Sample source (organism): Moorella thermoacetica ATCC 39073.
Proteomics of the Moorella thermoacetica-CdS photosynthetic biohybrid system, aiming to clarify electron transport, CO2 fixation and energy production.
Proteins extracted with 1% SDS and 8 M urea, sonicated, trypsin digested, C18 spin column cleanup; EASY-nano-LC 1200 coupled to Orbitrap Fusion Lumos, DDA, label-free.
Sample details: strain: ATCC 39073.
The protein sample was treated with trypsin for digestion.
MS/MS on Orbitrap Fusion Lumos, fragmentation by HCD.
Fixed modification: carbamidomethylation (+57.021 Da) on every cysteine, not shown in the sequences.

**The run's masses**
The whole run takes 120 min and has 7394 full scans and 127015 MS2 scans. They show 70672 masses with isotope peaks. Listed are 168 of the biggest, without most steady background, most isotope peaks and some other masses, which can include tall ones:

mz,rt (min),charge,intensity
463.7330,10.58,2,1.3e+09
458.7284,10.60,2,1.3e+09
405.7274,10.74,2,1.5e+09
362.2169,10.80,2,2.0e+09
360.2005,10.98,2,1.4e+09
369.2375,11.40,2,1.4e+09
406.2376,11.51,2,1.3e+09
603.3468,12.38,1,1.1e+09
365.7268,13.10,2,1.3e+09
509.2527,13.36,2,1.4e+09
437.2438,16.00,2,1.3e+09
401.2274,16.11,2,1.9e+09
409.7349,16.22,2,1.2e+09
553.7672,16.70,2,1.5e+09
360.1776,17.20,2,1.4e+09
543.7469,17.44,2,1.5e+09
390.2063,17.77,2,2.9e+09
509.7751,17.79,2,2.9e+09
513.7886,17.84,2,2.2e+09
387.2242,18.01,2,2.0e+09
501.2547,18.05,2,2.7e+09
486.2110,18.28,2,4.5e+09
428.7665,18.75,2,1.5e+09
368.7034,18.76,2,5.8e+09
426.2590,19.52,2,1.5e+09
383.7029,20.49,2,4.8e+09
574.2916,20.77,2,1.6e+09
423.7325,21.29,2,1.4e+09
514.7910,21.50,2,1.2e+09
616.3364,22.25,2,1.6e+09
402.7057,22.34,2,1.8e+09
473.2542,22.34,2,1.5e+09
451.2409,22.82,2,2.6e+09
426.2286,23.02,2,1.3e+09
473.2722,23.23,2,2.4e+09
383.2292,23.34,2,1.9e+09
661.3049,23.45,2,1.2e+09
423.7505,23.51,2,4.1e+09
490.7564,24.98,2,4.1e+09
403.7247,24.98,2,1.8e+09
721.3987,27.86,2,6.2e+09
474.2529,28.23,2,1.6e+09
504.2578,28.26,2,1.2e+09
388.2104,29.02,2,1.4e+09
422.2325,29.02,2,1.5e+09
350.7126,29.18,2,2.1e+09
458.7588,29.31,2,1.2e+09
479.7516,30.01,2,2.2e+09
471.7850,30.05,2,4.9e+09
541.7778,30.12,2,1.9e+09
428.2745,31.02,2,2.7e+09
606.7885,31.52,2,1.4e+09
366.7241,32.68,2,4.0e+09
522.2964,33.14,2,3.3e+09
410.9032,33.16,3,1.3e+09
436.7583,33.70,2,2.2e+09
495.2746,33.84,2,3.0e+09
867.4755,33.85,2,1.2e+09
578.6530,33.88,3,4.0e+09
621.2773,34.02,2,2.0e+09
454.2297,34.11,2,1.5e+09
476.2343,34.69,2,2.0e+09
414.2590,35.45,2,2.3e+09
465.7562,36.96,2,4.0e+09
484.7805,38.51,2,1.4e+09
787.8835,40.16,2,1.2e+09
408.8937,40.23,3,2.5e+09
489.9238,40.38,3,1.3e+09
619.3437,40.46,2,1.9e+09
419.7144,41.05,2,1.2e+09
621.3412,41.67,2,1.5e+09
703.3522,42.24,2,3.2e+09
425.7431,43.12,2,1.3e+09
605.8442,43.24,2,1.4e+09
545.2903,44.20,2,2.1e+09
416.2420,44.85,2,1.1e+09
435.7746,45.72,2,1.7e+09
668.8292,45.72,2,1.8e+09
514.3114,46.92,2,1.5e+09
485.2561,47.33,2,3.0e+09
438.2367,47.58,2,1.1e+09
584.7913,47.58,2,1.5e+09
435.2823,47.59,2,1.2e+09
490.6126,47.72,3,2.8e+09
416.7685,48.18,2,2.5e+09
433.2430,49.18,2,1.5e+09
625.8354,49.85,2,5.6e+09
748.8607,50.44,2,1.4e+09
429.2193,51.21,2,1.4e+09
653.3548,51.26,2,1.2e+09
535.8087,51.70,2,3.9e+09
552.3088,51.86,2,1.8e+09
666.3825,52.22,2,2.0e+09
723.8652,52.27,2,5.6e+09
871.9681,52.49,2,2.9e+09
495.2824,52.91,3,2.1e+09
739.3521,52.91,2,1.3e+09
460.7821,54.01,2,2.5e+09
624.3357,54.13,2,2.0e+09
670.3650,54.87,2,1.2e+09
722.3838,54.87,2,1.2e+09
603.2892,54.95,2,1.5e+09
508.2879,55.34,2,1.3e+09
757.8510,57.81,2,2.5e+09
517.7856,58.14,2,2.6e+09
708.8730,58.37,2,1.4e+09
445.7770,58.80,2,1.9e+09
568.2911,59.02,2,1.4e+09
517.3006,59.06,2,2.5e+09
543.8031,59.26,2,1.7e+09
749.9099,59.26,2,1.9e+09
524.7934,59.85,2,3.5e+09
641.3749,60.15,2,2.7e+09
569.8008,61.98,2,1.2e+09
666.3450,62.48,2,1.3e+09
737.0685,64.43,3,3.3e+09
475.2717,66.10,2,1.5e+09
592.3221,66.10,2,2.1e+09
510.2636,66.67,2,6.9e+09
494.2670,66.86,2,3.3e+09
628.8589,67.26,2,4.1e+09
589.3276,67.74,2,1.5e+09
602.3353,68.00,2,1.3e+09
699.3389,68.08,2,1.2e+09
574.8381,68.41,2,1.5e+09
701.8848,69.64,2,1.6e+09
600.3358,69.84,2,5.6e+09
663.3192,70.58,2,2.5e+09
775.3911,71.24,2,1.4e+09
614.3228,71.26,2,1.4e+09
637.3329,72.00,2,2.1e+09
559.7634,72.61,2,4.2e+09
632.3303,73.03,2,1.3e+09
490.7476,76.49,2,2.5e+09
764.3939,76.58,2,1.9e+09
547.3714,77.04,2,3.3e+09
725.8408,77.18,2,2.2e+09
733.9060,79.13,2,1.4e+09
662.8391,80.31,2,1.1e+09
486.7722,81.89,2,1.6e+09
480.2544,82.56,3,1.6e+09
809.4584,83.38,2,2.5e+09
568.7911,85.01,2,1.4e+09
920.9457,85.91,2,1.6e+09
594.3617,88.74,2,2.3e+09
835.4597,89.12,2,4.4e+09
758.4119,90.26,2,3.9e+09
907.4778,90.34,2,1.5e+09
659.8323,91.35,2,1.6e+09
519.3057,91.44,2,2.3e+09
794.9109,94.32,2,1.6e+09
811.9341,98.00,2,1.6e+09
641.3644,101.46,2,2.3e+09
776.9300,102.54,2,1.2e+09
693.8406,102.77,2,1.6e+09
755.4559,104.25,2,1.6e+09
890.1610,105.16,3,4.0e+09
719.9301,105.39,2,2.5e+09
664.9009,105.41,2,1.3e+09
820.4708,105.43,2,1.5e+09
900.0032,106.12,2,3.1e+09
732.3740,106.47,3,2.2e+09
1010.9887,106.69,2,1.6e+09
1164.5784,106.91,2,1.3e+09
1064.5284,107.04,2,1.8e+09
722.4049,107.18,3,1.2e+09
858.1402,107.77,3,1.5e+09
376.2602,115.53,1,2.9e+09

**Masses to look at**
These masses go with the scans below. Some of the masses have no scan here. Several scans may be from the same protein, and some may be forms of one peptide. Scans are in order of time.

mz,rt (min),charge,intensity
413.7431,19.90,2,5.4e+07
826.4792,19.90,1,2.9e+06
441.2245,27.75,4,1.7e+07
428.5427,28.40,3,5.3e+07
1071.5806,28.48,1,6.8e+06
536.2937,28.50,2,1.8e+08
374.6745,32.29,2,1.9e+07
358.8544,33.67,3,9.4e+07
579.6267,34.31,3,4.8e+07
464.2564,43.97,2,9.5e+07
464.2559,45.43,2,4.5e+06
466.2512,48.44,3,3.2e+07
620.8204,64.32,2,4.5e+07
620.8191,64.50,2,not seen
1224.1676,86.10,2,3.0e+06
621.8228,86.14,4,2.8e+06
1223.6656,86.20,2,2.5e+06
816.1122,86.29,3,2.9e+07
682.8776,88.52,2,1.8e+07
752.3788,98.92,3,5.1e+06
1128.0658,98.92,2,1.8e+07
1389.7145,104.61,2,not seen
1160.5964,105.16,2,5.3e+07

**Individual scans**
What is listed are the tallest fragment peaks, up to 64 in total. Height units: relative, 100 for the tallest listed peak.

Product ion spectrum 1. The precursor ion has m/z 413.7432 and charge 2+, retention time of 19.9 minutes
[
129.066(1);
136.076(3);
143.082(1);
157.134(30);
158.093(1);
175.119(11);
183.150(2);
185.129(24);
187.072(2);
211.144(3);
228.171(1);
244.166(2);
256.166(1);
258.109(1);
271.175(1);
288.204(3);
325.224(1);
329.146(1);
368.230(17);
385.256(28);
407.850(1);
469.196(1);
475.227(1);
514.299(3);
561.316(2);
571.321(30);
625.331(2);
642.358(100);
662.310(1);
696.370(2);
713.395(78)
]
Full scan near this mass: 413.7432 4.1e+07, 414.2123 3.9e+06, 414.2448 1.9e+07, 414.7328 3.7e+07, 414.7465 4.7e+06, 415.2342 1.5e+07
Explained peaks: 175.119 -> y1 +R | 288.204 -> y2 +L | 385.256 -> y3 +P | 514.299 -> y4 +E | 571.321 -> y5 +G | 642.358 -> y6 +A | 713.395 -> y7 +A | 185.129 -> b2 +IA | 256.166 -> b3 +A | 158.093 -> y1-NH3 | 271.175 -> y2-NH3 | 368.230 -> y3-NH3 | 625.331 -> y6-NH3 | 696.370 -> y7-NH3 | 157.134 -> a2 | 228.171 -> a3 | 129.066 -> int AG | 143.082 -> int AA | 183.150 -> int PL-CO | 187.072 -> int GE | 211.144 -> int PL | 258.109 -> int AGE | 329.146 -> int AAGE
Hits:
1. IAAGEPLR (prob. 99%)

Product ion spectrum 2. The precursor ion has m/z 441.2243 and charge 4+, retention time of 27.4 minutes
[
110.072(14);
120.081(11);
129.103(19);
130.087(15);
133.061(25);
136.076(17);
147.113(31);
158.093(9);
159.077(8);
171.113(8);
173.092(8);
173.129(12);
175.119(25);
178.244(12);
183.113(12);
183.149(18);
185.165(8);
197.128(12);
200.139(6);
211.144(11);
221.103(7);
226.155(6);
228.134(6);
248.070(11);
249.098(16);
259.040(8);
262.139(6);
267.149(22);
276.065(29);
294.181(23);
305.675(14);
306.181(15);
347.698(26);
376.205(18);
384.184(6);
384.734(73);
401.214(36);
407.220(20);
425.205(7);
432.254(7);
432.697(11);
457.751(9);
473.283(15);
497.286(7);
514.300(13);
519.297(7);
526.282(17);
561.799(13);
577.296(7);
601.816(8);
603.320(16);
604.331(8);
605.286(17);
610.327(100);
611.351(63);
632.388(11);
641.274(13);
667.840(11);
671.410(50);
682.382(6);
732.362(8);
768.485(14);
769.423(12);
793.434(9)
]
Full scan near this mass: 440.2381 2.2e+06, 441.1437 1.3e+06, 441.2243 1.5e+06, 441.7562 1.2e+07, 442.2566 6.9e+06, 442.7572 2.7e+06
Explained peaks: 175.119 -> y1 +R | 497.286 -> y5 | 457.751 -> y8++ +NFR | 526.282 -> y9++ +H | 561.799 -> y10++ +A | 610.327 -> y11++ +P | 407.220 -> y11+++ | 667.840 -> y12++ +D | 732.362 -> y13++ +E | 228.134 -> b2 +IN | 158.093 -> y1-NH3 | 601.816 -> y11-NH3++ | 200.139 -> a2 | 110.072 -> H immonium | 120.081 -> F immonium
Hits:
1. INAEDPAHNFRPAPGR (prob. 99%)
Probably mixed in: LGTPLPER (2+, m/z 441.76): 171.113 -> b2 | 401.214 -> y3 | 514.300 -> y4 | 611.351 -> y5 | 769.423 -> y7

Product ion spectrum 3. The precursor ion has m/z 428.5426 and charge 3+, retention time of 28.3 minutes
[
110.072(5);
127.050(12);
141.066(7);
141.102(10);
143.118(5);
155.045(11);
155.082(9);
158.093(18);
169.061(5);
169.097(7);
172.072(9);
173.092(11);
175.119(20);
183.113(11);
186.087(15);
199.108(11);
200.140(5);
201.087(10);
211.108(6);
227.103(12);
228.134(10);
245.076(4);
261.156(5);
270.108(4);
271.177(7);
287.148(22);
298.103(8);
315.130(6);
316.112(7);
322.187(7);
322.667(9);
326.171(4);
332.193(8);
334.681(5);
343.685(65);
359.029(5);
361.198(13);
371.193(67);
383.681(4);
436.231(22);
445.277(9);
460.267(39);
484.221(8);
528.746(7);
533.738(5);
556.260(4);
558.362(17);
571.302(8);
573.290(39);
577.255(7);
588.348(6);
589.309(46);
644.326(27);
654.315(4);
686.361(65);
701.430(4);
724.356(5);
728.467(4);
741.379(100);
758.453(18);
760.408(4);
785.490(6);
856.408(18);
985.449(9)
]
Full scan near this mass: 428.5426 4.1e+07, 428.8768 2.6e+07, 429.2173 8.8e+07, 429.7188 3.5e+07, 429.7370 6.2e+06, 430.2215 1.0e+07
Compared with scan 2, the neutral mass is about 478.26 Da lighter. Shared peaks include scan 2's b2 and y1. Moved by the same mass, divided by the ion's charge: scan 2's y9++ to 287.148 (y4++ here), y10++ to 322.667 (y5++ here), y11++ to 371.193 (y6++ here).
Explained peaks: 175.119 -> y1 +R | 322.187 -> y2 +F | 436.231 -> y3 +N | 573.290 -> y4 +H | 287.148 -> y4++ | 644.326 -> y5 +A | 322.667 -> y5++ | 741.379 -> y6 +P | 371.193 -> y6++ | 856.408 -> y7 +D | 985.449 -> y8 +E | 528.746 -> y9++ +A | 228.134 -> b2 +IN | 158.093 -> y1-NH3 | 556.260 -> y4-NH3 | 724.356 -> y6-NH3 | 484.221 -> y8-H2O++ | 577.255 -> y10-NH3++ | 211.108 -> b2-NH3 | 200.140 -> a2 | 271.177 -> a3 | 141.102 -> int PA-CO | 169.097 -> int PA | 173.092 -> int AE-CO | 186.087 -> int NA | 201.087 -> int AE | 245.076 -> int ED | 298.103 -> int AED-H2O | 315.130 -> int NAE | 316.112 -> int AED | 110.072 -> H immonium
Hits:
1. INAEDPAHNFR (prob. 99%)

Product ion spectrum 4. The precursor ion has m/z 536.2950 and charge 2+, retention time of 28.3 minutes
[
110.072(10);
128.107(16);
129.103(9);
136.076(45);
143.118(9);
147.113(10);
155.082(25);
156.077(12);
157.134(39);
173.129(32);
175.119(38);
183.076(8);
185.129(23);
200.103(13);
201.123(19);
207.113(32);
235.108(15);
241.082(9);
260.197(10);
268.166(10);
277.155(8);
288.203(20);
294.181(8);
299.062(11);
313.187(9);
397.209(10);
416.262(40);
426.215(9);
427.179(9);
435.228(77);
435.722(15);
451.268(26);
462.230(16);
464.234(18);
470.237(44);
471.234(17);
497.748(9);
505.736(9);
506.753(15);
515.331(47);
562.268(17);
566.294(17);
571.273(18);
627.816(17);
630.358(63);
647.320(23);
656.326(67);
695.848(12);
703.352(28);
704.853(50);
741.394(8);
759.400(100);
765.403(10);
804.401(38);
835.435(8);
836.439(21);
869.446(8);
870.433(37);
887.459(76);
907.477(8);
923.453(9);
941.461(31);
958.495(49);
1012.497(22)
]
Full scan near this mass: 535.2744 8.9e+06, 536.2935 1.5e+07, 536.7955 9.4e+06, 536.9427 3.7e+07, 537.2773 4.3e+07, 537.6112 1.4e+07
Explained peaks: 175.119 -> y1 +R | 288.203 -> y2 +I | 416.262 -> y3 +Q | 515.331 -> y4 +V | 630.358 -> y5 +D | 759.400 -> y6 +E | 887.459 -> y7 +Q | 958.495 -> y8 +A | 185.129 -> b2 +LA | 313.187 -> b3 +Q | 656.326 -> b6 +EDV | 741.394 -> y6-H2O | 869.446 -> y7-H2O | 870.433 -> y7-NH3 | 435.228 -> y7-H2O++ | 435.722 -> y7-NH3++ | 941.461 -> y8-NH3 | 471.234 -> y8-NH3++ | 157.134 -> a2 | 200.103 -> int AQ
Hits:
1. LAQEDVQIR (prob. 99%)

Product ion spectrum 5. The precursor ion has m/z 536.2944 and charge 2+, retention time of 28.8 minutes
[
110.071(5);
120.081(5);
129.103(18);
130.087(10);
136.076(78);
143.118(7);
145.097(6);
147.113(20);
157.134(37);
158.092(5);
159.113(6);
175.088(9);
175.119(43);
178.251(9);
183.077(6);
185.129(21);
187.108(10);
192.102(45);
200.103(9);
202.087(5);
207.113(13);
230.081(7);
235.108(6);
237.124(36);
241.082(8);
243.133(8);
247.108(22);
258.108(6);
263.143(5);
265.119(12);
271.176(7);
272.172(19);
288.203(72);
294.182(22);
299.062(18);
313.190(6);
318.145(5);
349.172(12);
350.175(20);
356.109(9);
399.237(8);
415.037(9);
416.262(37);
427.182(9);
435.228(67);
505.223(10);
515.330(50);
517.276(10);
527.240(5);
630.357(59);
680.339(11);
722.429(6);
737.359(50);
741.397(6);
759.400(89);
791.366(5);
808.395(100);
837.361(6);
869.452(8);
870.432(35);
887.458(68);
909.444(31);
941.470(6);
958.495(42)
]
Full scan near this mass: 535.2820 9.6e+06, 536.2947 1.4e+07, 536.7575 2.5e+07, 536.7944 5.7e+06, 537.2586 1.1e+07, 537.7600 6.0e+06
Same precursor as scan 4 and at about the same time. Recurring here: scan 4's y1, y2, y3, y4, y5, y6, y7 and y8.
Explained peaks: 175.119 -> y1 +R | 288.203 -> y2 +I | 416.262 -> y3 +Q | 515.330 -> y4 +V | 630.357 -> y5 +D | 759.400 -> y6 +E | 887.458 -> y7 +Q | 958.495 -> y8 +A | 185.129 -> b2 +LA | 313.190 -> b3 +Q | 158.092 -> y1-NH3 | 271.176 -> y2-NH3 | 399.237 -> y3-NH3 | 869.452 -> y7-H2O | 870.432 -> y7-NH3 | 435.228 -> y7-H2O++ | 941.470 -> y8-NH3 | 157.134 -> a2 | 200.103 -> int AQ | 258.108 -> int QE
Hits:
1. LAQEDVQIR (prob. 99%)
Probably mixed in: YTAGYNDIR (2+, m/z 536.76): 265.119 -> b2 | 517.276 -> y4 | 680.339 -> y5 | 737.359 -> y6 | 808.395 -> y7 | 909.444 -> y8

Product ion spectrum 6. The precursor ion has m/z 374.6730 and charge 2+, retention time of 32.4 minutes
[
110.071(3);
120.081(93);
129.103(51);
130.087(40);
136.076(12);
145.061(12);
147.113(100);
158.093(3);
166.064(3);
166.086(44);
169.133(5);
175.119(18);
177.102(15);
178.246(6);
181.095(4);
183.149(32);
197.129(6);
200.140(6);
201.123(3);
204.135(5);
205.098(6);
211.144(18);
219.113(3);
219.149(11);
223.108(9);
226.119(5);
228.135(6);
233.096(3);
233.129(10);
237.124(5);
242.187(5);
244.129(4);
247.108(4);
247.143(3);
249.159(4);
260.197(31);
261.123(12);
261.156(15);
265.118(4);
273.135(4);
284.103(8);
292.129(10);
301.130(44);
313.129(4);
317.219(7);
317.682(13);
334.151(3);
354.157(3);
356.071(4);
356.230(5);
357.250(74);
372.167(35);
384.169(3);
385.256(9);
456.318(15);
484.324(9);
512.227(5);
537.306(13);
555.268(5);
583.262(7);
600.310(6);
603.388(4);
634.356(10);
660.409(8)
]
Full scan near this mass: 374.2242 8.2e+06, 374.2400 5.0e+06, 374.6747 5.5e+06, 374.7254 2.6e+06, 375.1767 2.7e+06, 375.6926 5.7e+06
Explained peaks: 166.086 -> y1 +F | 223.108 -> y2 +G | 301.130 -> b2 +YH | 372.167 -> b3 +A | 583.262 -> b6 +PGG | 205.098 -> y2-H2O | 354.157 -> b3-H2O | 273.135 -> a2 | 555.268 -> a6 | 226.119 -> int APG | 110.071 -> H immonium | 120.081 -> F immonium | 136.076 -> Y immonium
Hits:
1. YHAPGGF (prob. 95%)

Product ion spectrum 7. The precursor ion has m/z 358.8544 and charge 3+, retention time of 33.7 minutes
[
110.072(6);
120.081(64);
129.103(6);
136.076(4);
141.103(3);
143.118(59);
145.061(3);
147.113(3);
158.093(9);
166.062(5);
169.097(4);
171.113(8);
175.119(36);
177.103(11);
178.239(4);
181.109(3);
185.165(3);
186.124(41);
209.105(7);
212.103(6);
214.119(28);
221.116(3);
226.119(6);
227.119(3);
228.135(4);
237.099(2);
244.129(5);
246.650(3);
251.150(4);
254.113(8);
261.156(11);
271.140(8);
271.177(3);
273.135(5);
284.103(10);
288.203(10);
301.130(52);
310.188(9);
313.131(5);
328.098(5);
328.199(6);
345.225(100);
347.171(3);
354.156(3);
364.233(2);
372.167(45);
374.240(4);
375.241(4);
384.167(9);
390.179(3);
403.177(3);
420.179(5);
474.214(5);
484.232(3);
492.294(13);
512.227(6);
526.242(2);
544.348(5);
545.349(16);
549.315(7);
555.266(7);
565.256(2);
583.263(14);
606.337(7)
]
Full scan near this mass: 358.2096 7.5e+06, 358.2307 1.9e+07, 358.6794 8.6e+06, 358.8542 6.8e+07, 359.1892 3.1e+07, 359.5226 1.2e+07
Relative to scan 6, this peptide measures about 326.21 Da heavier. Recurring here: scan 6's b2, b3 and b6. Shifted by that mass: that scan's y1 to 492.294 (y4 here), y2 to 549.315 (y5 here).
Explained peaks: 175.119 -> y1 +R | 288.203 -> y2 +I | 345.225 -> y3 +G | 492.294 -> y4 +F | 246.650 -> y4++ | 549.315 -> y5 +G | 606.337 -> y6 +G | 301.130 -> b2 +YH | 372.167 -> b3 +A | 526.242 -> b5 +PG | 583.263 -> b6 +G | 158.093 -> y1-NH3 | 271.177 -> y2-NH3 | 328.199 -> y3-NH3 | 354.156 -> b3-H2O | 565.256 -> b6-H2O | 273.135 -> a2 | 555.266 -> a6 | 141.103 -> int AP-CO | 143.118 -> int GI-CO | 169.097 -> int AP | 171.113 -> int GI | 181.109 -> int HA-CO | 209.105 -> int HA | 212.103 -> int PGG | 226.119 -> int APG | 110.072 -> H immonium | 120.081 -> F immonium | 136.076 -> Y immonium
Hits:
1. YHAPGGFGIR (prob. 99%)

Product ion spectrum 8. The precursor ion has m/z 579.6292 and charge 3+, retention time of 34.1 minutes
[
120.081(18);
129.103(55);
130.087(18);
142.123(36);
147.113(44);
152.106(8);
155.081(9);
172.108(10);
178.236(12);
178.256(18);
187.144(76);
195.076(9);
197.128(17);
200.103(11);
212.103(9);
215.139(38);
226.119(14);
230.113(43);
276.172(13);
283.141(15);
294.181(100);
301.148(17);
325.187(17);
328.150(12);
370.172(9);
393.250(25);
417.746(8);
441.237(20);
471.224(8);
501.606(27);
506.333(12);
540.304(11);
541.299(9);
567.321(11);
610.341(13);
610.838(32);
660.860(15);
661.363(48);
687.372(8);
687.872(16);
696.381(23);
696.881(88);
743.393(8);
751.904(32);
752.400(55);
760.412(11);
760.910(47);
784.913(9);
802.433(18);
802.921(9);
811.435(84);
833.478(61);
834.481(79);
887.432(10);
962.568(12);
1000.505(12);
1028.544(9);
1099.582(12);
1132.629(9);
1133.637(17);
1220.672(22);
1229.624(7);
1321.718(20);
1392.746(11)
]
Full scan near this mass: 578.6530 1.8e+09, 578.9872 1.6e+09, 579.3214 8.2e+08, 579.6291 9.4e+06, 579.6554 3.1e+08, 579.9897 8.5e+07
Explained peaks: no assignments
Hits: unidentified
Several fragments fit a peptide of similar m/z: ITQATSGNKPTEIVFK (3+, m/z 578.65): 147.113 -> y1 | 215.139 -> b2 | 294.181 -> y2 | 393.250 -> y3 | 506.333 -> y4 | 833.478 -> y7 | 1099.582 -> b11 | 1132.629 -> y10

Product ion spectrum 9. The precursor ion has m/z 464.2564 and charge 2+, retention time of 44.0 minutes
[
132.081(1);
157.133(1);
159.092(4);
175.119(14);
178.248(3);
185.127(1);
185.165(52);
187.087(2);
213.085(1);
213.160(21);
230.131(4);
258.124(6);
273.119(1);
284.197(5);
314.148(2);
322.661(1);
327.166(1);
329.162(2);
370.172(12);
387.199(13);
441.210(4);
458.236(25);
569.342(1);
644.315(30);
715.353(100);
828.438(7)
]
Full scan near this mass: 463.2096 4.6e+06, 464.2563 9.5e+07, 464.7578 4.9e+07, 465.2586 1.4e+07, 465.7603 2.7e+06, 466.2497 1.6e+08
Explained peaks: 175.119 -> y1 +R | 387.199 -> y3 +PD | 458.236 -> y4 +A | 644.315 -> y5 +W | 322.661 -> y5++ | 715.353 -> y6 +A | 828.438 -> y7 +I | 213.160 -> b2 +VI | 284.197 -> b3 +A | 273.119 -> y2-NH3 | 370.172 -> y3-NH3 | 441.210 -> y4-NH3 | 314.148 -> y5-NH3++ | 185.165 -> a2 | 157.133 -> int IA-CO | 185.127 -> int IA | 230.131 -> int AW-CO | 258.124 -> int AW | 329.162 -> int AWA | 159.092 -> W immonium
Hits:
1. VIAWAPDR (prob. 99%)

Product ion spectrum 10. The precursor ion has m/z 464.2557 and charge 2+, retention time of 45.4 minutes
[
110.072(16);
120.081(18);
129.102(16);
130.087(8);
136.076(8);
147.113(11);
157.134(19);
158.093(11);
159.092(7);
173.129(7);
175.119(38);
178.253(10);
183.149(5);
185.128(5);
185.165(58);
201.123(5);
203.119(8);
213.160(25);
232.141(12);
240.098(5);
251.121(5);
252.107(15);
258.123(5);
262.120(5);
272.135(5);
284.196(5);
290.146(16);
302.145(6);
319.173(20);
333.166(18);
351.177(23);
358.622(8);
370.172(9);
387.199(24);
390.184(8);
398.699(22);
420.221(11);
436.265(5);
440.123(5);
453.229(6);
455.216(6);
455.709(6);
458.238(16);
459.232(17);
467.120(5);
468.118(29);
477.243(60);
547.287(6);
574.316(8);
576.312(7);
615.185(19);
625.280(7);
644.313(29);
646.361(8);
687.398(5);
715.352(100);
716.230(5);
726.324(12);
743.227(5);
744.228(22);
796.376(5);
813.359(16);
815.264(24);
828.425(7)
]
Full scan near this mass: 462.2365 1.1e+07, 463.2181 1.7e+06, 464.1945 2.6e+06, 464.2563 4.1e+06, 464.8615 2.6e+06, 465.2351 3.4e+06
Same precursor as scan 9. Shared peaks include scan 9's b2, b3, y1, y3, y4, y5 and y6.
Explained peaks: 175.119 -> y1 +R | 290.146 -> y2 +D | 387.199 -> y3 +P | 458.238 -> y4 +A | 644.313 -> y5 +W | 715.352 -> y6 +A | 213.160 -> b2 +VI | 284.196 -> b3 +A | 158.093 -> y1-NH3 | 272.135 -> y2-H2O | 370.172 -> y3-NH3 | 185.165 -> a2 | 159.092 -> W immonium
Hits:
1. VIAWAPDR (prob. 99%)

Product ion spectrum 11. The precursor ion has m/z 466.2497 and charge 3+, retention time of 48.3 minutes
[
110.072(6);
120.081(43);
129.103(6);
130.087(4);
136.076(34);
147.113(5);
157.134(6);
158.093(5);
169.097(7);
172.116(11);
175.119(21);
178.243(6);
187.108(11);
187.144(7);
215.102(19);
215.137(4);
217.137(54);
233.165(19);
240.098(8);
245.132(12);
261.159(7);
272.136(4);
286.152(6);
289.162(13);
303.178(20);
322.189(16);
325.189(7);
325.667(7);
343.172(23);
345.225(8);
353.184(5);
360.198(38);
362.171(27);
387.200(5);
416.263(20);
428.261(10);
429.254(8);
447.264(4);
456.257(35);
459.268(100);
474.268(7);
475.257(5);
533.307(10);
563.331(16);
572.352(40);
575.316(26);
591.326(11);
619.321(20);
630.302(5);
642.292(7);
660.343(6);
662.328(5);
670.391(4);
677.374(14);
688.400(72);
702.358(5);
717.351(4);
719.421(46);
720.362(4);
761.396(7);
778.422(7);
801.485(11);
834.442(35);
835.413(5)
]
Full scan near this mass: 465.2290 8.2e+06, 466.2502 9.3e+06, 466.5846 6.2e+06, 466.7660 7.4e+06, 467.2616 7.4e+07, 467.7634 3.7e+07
Explained peaks: 175.119 -> y1 +R | 303.178 -> y2 +Q | 416.263 -> y3 +I | 563.331 -> y4 +F | 677.374 -> y5 +N | 778.422 -> y6 +T | 343.172 -> b3 +RGE | 456.257 -> b4 +I | 619.321 -> b5 +Y | 720.362 -> b6 +T | 158.093 -> y1-NH3 | 286.152 -> y2-NH3 | 660.343 -> y5-NH3 | 761.396 -> y6-NH3 | 702.358 -> b6-H2O | 428.261 -> a4 | 591.326 -> a5 | 120.081 -> F immonium | 136.076 -> Y immonium
Hits:
1. RGEIYTNFIQR (prob. 99%)
Probably mixed in: MILTEGIR (2+, m/z 466.77): 245.132 -> b2 | 345.225 -> y3 | 459.268 -> b4 | 474.268 -> y4 | 575.316 -> y5 | 688.400 -> y6 | 801.485 -> y7

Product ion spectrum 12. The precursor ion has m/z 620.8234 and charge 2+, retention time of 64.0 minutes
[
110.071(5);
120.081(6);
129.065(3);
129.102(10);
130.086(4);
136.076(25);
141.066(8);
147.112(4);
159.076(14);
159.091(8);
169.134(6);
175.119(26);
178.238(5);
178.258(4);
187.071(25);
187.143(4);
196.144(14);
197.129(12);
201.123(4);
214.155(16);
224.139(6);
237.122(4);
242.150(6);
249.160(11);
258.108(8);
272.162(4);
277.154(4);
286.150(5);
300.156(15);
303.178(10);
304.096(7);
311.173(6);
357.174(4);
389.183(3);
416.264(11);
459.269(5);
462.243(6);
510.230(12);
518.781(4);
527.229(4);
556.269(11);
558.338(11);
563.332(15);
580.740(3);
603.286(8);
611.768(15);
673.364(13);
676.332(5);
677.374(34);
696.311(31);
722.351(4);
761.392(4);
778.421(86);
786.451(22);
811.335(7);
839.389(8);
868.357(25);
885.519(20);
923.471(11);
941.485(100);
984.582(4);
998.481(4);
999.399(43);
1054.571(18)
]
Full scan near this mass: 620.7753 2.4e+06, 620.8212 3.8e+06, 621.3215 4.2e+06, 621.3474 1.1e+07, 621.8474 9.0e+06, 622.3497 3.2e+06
Compared with scan 11, this peptide measures about 156.10 Da lighter. Recurring here: that scan's y1, y2, y3, y4, y5 and y6. Shifted by that mass: scan 11's b3 to 187.071 (b2 here), b4 to 300.156 (b3 here).
Explained peaks: 175.119 -> y1 +R | 303.178 -> y2 +Q | 416.264 -> y3 +I | 563.332 -> y4 +F | 677.374 -> y5 +N | 778.421 -> y6 +T | 941.485 -> y7 +Y | 1054.571 -> y8 +I | 187.071 -> b2 +GE | 300.156 -> b3 +I | 286.150 -> y2-NH3 | 761.392 -> y6-NH3 | 923.471 -> y7-H2O | 462.243 -> y7-H2O++ | 518.781 -> y8-H2O++ | 159.076 -> a2 | 272.162 -> a3 | 249.160 -> int IY-CO | 277.154 -> int IY | 120.081 -> F immonium | 136.076 -> Y immonium
Hits:
1. GEIYTNFIQR (prob. 99%)
Probably mixed in: QIMGDWGYDR (2+, m/z 620.78): 242.150 -> b2 | 510.230 -> y4 | 696.311 -> y5 | 811.335 -> y6 | 868.357 -> y7 | 999.399 -> y8

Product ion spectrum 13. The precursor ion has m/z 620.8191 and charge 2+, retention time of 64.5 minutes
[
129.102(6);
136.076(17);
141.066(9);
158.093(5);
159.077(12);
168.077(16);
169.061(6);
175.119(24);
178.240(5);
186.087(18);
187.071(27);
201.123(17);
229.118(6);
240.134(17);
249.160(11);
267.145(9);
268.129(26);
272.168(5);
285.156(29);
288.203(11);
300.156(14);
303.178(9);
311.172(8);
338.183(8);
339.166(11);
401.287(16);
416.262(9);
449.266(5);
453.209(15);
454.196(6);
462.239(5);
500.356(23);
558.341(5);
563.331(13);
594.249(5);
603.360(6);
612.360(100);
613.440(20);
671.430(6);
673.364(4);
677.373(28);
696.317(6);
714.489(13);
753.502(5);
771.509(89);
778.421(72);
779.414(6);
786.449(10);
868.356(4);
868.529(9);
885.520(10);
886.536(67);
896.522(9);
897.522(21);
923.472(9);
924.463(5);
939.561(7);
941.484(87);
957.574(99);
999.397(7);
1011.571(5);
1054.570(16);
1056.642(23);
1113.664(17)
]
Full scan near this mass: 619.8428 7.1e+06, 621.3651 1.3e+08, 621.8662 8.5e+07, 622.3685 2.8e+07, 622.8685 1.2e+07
The same precursor as scan 12 and at about the same time. Shared peaks include that scan's y1, y2, y3, y4, y5, y6, y7 and y8.
Explained peaks: 175.119 -> y1 +R | 303.178 -> y2 +Q | 416.262 -> y3 +I | 563.331 -> y4 +F | 677.373 -> y5 +N | 778.421 -> y6 +T | 941.484 -> y7 +Y | 1054.570 -> y8 +I | 187.071 -> b2 +GE | 300.156 -> b3 +I | 158.093 -> y1-NH3 | 923.472 -> y7-H2O | 924.463 -> y7-NH3 | 462.239 -> y7-H2O++ | 169.061 -> b2-H2O | 159.077 -> a2 | 136.076 -> Y immonium
Hits:
1. GEIYTNFIQR (prob. 99%)
Probably mixed in: QGVADGTIVILR (2+, m/z 621.37): 186.087 -> b2 | 285.156 -> b3 | 288.203 -> y2 | 401.287 -> y3 | 500.356 -> y4 | 613.440 -> y5 | 714.489 -> y6 | 771.509 -> y7 | 886.536 -> y8 | 957.574 -> y9 | 1056.642 -> y10 | 1113.664 -> y11

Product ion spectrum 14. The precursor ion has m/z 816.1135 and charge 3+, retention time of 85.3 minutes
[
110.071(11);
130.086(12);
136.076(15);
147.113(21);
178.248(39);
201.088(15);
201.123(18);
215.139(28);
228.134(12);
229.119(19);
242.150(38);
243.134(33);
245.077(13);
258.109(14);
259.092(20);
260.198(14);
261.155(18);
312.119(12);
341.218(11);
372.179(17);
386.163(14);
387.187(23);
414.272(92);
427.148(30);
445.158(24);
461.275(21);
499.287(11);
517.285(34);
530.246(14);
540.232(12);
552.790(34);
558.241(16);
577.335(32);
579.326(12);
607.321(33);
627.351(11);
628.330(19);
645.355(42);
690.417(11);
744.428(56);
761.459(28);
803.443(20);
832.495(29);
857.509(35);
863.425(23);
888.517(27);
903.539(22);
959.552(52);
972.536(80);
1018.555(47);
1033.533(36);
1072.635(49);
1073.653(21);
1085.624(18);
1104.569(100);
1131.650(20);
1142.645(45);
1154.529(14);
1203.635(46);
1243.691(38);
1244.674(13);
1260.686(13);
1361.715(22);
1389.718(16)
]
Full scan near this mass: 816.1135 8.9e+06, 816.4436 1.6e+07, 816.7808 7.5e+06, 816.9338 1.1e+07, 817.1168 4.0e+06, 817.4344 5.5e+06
Explained peaks: 147.113 -> y1 +K | 260.198 -> y2 +I | 645.355 -> y5 +QEQ | 744.428 -> y6 +V | 857.509 -> y7 +L | 972.536 -> y8 +D | 1085.624 -> y9 +I | 1142.645 -> y10 +G | 1243.691 -> y11 +T | 242.150 -> b2 +IQ | 341.218 -> b3 +V | 607.321 -> b5 +EH | 803.443 -> b7 +PV | 1033.533 -> b9 +TE | 1104.569 -> b10 +A | 552.790 -> b10++ | 1203.635 -> b11 +V | 1361.715 -> b13 +TG | 130.086 -> y1-NH3 | 499.287 -> y4-H2O | 627.351 -> y5-H2O | 628.330 -> y5-NH3 | 579.326 -> a5 | 201.123 -> int VT | 228.134 -> int QV | 229.119 -> int VE | 258.109 -> int QE | 387.187 -> int TGID | 110.071 -> H immonium
Hits:
1. IQVEHPVTEAVTGIDLVQEQIK (prob. 99%)
Probably mixed in: EAEDILASVQITVNK (2+, m/z 815.44): 201.088 -> b2 | 261.155 -> y2 | 445.158 -> b4 | 461.275 -> y4 | 558.241 -> b5 | 888.517 -> y8 | 959.552 -> y9 | 1072.635 -> y10

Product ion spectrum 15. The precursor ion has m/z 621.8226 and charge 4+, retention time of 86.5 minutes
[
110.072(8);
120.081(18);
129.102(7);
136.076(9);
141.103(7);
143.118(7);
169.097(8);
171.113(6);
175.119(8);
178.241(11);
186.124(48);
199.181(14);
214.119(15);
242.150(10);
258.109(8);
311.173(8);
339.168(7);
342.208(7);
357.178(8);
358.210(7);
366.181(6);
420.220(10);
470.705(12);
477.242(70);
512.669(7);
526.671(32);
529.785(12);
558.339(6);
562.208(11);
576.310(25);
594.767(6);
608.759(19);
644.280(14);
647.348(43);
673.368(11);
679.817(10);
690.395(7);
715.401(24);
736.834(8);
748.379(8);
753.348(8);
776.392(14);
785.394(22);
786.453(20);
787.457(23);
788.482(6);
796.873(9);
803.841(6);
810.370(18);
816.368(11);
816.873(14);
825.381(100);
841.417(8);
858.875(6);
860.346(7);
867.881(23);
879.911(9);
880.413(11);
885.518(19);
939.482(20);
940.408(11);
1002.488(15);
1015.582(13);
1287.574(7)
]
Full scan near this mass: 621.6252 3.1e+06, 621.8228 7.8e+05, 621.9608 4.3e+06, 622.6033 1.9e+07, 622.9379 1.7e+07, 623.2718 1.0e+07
Explained peaks: no assignments
Hits: none found

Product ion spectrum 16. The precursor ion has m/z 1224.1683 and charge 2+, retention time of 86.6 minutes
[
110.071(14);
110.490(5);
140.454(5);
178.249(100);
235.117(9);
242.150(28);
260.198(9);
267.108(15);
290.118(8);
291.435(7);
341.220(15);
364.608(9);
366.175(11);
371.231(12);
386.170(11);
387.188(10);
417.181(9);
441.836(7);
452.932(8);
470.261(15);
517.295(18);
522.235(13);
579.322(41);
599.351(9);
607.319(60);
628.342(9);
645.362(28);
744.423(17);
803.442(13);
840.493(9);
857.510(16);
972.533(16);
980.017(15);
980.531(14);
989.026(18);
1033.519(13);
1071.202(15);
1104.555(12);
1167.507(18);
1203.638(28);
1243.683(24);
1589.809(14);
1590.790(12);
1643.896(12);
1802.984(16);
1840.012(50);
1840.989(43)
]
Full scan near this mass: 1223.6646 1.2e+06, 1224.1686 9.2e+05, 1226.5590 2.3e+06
Explained peaks: 260.198 -> y2 +IK | 517.295 -> y4 +EQ | 645.362 -> y5 +Q | 744.423 -> y6 +V | 857.510 -> y7 +L | 972.533 -> y8 +D | 1243.683 -> y11 +TGI | 1643.896 -> y15 | 1840.012 -> y17 +PV | 989.026 -> y18++ +H | 242.150 -> b2 +IQ | 341.220 -> b3 +V | 470.261 -> b4 +E | 607.319 -> b5 +H | 803.442 -> b7 +PV | 1033.519 -> b9 +TE | 1104.555 -> b10 +A | 1203.638 -> b11 +V | 1589.809 -> b15 | 371.231 -> y3-NH3 | 628.342 -> y5-NH3 | 840.493 -> y7-NH3 | 980.017 -> y18-H2O++ | 980.531 -> y18-NH3++ | 579.322 -> a5 | 235.117 -> int HP | 267.108 -> int EH | 366.175 -> int VEH | 386.170 -> int QEQ | 387.188 -> int TGID | 110.071 -> H immonium
Hits:
1. IQVEHPVTEAVTGIDLVQEQIK as its M+1 isotope (prob. 99%)

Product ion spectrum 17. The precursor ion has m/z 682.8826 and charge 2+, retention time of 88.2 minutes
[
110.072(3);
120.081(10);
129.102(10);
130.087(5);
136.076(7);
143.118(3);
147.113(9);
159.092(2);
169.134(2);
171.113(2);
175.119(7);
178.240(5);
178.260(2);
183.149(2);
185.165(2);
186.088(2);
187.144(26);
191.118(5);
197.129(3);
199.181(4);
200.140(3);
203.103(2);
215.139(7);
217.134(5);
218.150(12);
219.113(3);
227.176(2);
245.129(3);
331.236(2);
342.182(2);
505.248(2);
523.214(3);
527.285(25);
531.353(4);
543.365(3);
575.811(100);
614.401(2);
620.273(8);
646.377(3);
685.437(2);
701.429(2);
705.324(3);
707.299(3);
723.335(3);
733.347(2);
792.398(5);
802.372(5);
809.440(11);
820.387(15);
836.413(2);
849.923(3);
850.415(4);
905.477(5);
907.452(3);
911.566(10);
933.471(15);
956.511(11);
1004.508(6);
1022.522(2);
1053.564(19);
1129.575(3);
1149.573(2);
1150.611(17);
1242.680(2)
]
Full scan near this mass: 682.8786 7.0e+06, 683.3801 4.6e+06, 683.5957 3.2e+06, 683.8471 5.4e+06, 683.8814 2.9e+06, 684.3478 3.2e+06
Explained peaks: 147.113 -> y1 +K | 218.150 -> y2 +A | 331.236 -> y3 +I | 531.353 -> y5 +SL | 646.377 -> y6 +D | 809.440 -> y7 +Y | 956.511 -> y8 +F | 1053.564 -> y9 +P | 527.285 -> y9++ | 1150.611 -> y10 +P | 575.811 -> y10++ | 215.139 -> b2 +TI | 129.102 -> y1-H2O | 130.087 -> y1-NH3 | 200.140 -> y2-H2O | 197.129 -> b2-H2O | 187.144 -> a2 | 199.181 -> int LI-CO | 217.134 -> int PF-CO | 227.176 -> int LI | 245.129 -> int PF | 342.182 -> int PPF | 505.248 -> int PPFY | 620.273 -> int PPFYD | 707.299 -> int PPFYDS | 723.335 -> int PFYDSL | 120.081 -> F immonium | 136.076 -> Y immonium
Hits:
1. TIPPFYDSLIAK (prob. 90%)

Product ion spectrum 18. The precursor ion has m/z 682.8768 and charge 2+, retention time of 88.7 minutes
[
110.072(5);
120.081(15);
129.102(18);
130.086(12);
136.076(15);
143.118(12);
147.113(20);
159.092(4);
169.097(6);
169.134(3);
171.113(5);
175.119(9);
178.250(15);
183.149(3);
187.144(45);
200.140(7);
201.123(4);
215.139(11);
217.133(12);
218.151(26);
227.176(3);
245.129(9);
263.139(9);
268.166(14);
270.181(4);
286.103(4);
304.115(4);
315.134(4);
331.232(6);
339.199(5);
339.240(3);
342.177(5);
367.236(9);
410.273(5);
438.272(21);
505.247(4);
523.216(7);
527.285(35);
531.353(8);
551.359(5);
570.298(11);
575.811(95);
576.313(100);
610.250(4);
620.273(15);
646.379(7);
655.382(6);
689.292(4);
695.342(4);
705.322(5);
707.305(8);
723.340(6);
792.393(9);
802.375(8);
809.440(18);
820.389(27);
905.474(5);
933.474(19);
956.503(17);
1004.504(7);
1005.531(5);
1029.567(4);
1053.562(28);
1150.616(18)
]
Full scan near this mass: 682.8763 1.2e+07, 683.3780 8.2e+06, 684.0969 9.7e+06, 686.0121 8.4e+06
The same precursor as scan 17 and at about the same time. The peaks in common include scan 17's y5, y6, y7, y8, y9, y9++, y10 and y10++.
Explained peaks: 147.113 -> y1 +K | 218.151 -> y2 +A | 331.232 -> y3 +I | 531.353 -> y5 +SL | 646.379 -> y6 +D | 809.440 -> y7 +Y | 956.503 -> y8 +F | 1053.562 -> y9 +P | 527.285 -> y9++ | 1150.616 -> y10 +P | 575.811 -> y10++ | 215.139 -> b2 +TI | 129.102 -> y1-H2O | 130.086 -> y1-NH3 | 200.140 -> y2-H2O | 201.123 -> y2-NH3 | 187.144 -> a2 | 217.133 -> int PF-CO | 227.176 -> int LI | 245.129 -> int PF | 505.247 -> int PPFY | 523.216 -> int PFYD | 610.250 -> int PFYDS | 620.273 -> int PPFYD | 707.305 -> int PPFYDS | 723.340 -> int PFYDSL | 120.081 -> F immonium | 136.076 -> Y immonium | 576.313 -> y10++ iso1
Hits:
1. TIPPFYDSLIAK (prob. 99%)

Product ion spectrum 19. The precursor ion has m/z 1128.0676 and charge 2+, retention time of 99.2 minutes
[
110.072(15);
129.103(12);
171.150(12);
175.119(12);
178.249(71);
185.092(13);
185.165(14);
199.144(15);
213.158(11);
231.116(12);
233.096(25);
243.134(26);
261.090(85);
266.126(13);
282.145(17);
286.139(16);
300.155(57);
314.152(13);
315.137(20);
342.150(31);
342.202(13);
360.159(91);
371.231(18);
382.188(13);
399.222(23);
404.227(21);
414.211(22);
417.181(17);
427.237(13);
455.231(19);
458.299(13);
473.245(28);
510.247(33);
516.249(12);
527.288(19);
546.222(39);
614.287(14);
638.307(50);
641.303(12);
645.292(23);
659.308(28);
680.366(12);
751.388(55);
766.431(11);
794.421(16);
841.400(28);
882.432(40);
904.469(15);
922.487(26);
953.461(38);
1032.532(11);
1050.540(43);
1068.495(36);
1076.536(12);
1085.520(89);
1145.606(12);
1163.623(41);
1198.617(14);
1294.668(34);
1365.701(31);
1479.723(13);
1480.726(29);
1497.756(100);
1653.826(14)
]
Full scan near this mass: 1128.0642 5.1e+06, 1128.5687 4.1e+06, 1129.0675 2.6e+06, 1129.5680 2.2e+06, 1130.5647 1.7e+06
Explained peaks: 841.400 -> y7 | 1085.520 -> y9 +PF | 1198.617 -> y10 +I | 1497.756 -> y13 +PTT | 1653.826 -> y15 +GV | 261.090 -> b2 +EM | 360.159 -> b3 +V | 473.245 -> b4 +I | 659.308 -> b6 +EG | 904.469 -> b16++ | 1068.495 -> y9-NH3 | 1480.726 -> y13-NH3 | 342.150 -> b3-H2O | 455.231 -> b4-H2O | 641.303 -> b6-H2O | 233.096 -> a2 | 282.145 -> int IEG-H2O | 286.139 -> int EGV | 300.155 -> int IEG | 342.202 -> int VIE | 382.188 -> int PFH | 399.222 -> int VIEG | 510.247 -> int PFHQ | 638.307 -> int PFHQQ | 751.388 -> int PFHQQI | 110.072 -> H immonium
Hits:
1. EMVIEGVPTTIPFHQQIMAN (prob. 99%)

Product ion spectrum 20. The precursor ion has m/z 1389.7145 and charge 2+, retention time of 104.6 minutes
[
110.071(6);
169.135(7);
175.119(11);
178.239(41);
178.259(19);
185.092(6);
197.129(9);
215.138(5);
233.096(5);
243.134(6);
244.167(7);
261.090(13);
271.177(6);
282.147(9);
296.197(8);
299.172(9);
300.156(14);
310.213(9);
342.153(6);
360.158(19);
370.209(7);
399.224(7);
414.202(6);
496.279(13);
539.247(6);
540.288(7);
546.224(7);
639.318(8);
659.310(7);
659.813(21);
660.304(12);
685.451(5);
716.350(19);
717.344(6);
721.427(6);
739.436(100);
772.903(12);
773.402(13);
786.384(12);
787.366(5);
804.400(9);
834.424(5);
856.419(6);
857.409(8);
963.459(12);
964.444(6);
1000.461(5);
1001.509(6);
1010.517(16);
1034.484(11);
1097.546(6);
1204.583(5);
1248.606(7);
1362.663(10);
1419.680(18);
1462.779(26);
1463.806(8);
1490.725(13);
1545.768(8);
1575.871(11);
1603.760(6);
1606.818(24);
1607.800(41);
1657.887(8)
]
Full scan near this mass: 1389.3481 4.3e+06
Explained peaks: 175.119 -> y1 +R | 540.288 -> y4 +AFF | 856.419 -> y7 +MAN | 1097.546 -> y9 +QI | 1362.663 -> y11 +HQ | 1606.818 -> y13 +PF | 261.090 -> b2 +EM | 360.158 -> b3 +V | 659.310 -> b6 +IEG | 1001.509 -> y17-NH3++ | 342.153 -> b3-H2O | 233.096 -> a2 | 110.071 -> H immonium
Hits:
1. EMVIEGVPTTIPFHQQIMANAFFR as its M+2 isotope (prob. 50%)
2. EMVIEGVPTTIPFHQ(+0.98)QIMANAFFR as its M+1 isotope (prob. 20%)
3. something unlisted (prob. 30%)
Either deamidation, or the instrument picked a heavier isotope.

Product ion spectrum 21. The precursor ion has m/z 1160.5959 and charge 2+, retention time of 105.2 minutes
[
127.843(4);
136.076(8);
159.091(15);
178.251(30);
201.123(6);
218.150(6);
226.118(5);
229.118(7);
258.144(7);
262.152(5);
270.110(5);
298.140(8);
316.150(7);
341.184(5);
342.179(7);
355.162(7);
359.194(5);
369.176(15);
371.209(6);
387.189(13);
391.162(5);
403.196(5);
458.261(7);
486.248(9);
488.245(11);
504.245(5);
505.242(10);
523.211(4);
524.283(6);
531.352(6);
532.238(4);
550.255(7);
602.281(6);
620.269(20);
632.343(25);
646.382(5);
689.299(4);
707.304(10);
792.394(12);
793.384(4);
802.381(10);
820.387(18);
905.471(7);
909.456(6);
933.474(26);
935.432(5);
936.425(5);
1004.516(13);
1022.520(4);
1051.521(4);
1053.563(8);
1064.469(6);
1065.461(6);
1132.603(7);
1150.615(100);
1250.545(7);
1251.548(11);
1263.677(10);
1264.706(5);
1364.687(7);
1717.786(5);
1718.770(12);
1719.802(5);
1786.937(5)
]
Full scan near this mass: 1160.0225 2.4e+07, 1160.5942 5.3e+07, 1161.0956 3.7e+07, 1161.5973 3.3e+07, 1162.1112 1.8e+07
Against scan 17, this peptide measures about 955.43 Da heavier. Shared peaks include scan 17's y2, y5, y6, y9 and y10.
Explained peaks: 218.150 -> y2 +AK | 531.352 -> y5 +SLI | 646.382 -> y6 +D | 1053.563 -> y9 +PFY | 1150.615 -> y10 +P | 1263.677 -> y11 +I | 632.343 -> y11++ | 229.118 -> b2 +VE | 316.150 -> b3 +S | 387.189 -> b4 +A | 486.248 -> b5 +V | 793.384 -> b8 +YSG | 1364.687 -> b13 | 1132.603 -> y10-H2O | 909.456 -> y16-NH3++ | 298.140 -> b3-H2O | 369.176 -> b4-H2O | 201.123 -> a2 | 359.194 -> a4 | 458.261 -> a5 | 258.144 -> int SAV | 342.179 -> int PPF | 505.242 -> int PPFY | 620.269 -> int PPFYD | 707.304 -> int PPFYDS | 136.076 -> Y immonium
Hits:
1. VESAVYSGYTIPPFYDSLIAK (prob. 99%)
Probably mixed in: GLGEMNPEQLWETTMNPESR (2+, m/z 1160.02): 262.152 -> y2 | 488.245 -> y4 | 935.432 -> y8 | 1064.469 -> y9 | 1250.545 -> y10 | 1717.786 -> y14

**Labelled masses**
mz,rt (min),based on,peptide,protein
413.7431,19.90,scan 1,IAAGEPLR,Biotin carboxylase (Q2RIA6)
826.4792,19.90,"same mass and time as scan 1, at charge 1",IAAGEPLR,Biotin carboxylase (Q2RIA6)
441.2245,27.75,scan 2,INAEDPAHNFRPAPGR,Biotin carboxylase (Q2RIA6)
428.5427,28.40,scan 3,INAEDPAHNFR,Biotin carboxylase (Q2RIA6)
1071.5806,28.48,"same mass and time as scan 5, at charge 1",LAQEDVQIR,Biotin carboxylase (Q2RIA6)
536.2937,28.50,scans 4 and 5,LAQEDVQIR,Biotin carboxylase (Q2RIA6)
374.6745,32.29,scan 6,YHAPGGF,Biotin carboxylase (Q2RIA6)
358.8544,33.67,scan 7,YHAPGGFGIR,Biotin carboxylase (Q2RIA6)
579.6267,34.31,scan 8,unassigned,-
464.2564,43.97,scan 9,VIAWAPDR,Biotin carboxylase (Q2RIA6)
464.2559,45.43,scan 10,VIAWAPDR,Biotin carboxylase (Q2RIA6)
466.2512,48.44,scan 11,RGEIYTNFIQR,Biotin carboxylase (Q2RIA6)
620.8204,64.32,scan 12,GEIYTNFIQR,Biotin carboxylase (Q2RIA6)
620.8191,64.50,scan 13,GEIYTNFIQR,Biotin carboxylase (Q2RIA6)
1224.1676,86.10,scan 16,IQVEHPVTEAVTGIDLVQEQIK as its M+1 isotope,Biotin carboxylase (Q2RIA6)
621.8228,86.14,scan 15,unassigned,-
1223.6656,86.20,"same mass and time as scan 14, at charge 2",IQVEHPVTEAVTGIDLVQEQIK,Biotin carboxylase (Q2RIA6)
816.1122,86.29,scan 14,IQVEHPVTEAVTGIDLVQEQIK,Biotin carboxylase (Q2RIA6)
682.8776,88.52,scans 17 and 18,TIPPFYDSLIAK,Biotin carboxylase (Q2RIA6)
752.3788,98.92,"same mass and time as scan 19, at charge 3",EMVIEGVPTTIPFHQQIMAN,Biotin carboxylase (Q2RIA6)
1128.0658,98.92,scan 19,EMVIEGVPTTIPFHQQIMAN,Biotin carboxylase (Q2RIA6)
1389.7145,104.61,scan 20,EMVIEGVPTTIPFHQQIMANAFFR as its M+2 isotope (uncertain),"Biotin carboxylase (Q2RIA6), if the peptide is right"
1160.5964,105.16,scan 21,VESAVYSGYTIPPFYDSLIAK,Biotin carboxylase (Q2RIA6)

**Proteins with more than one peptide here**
- Scans 1, 2, 3, 4, 5, 6, 7, 9, 10, 11, 12, 13, 14, 16, 17, 18, 19 and 21: 13 peptides of Biotin carboxylase (Moth_1524, Q2RIA6). These scans cover residues 293-331, 339-354, 358-396, 409-428 and 433-443 of its 448 residues. Scan 20 may belong here too.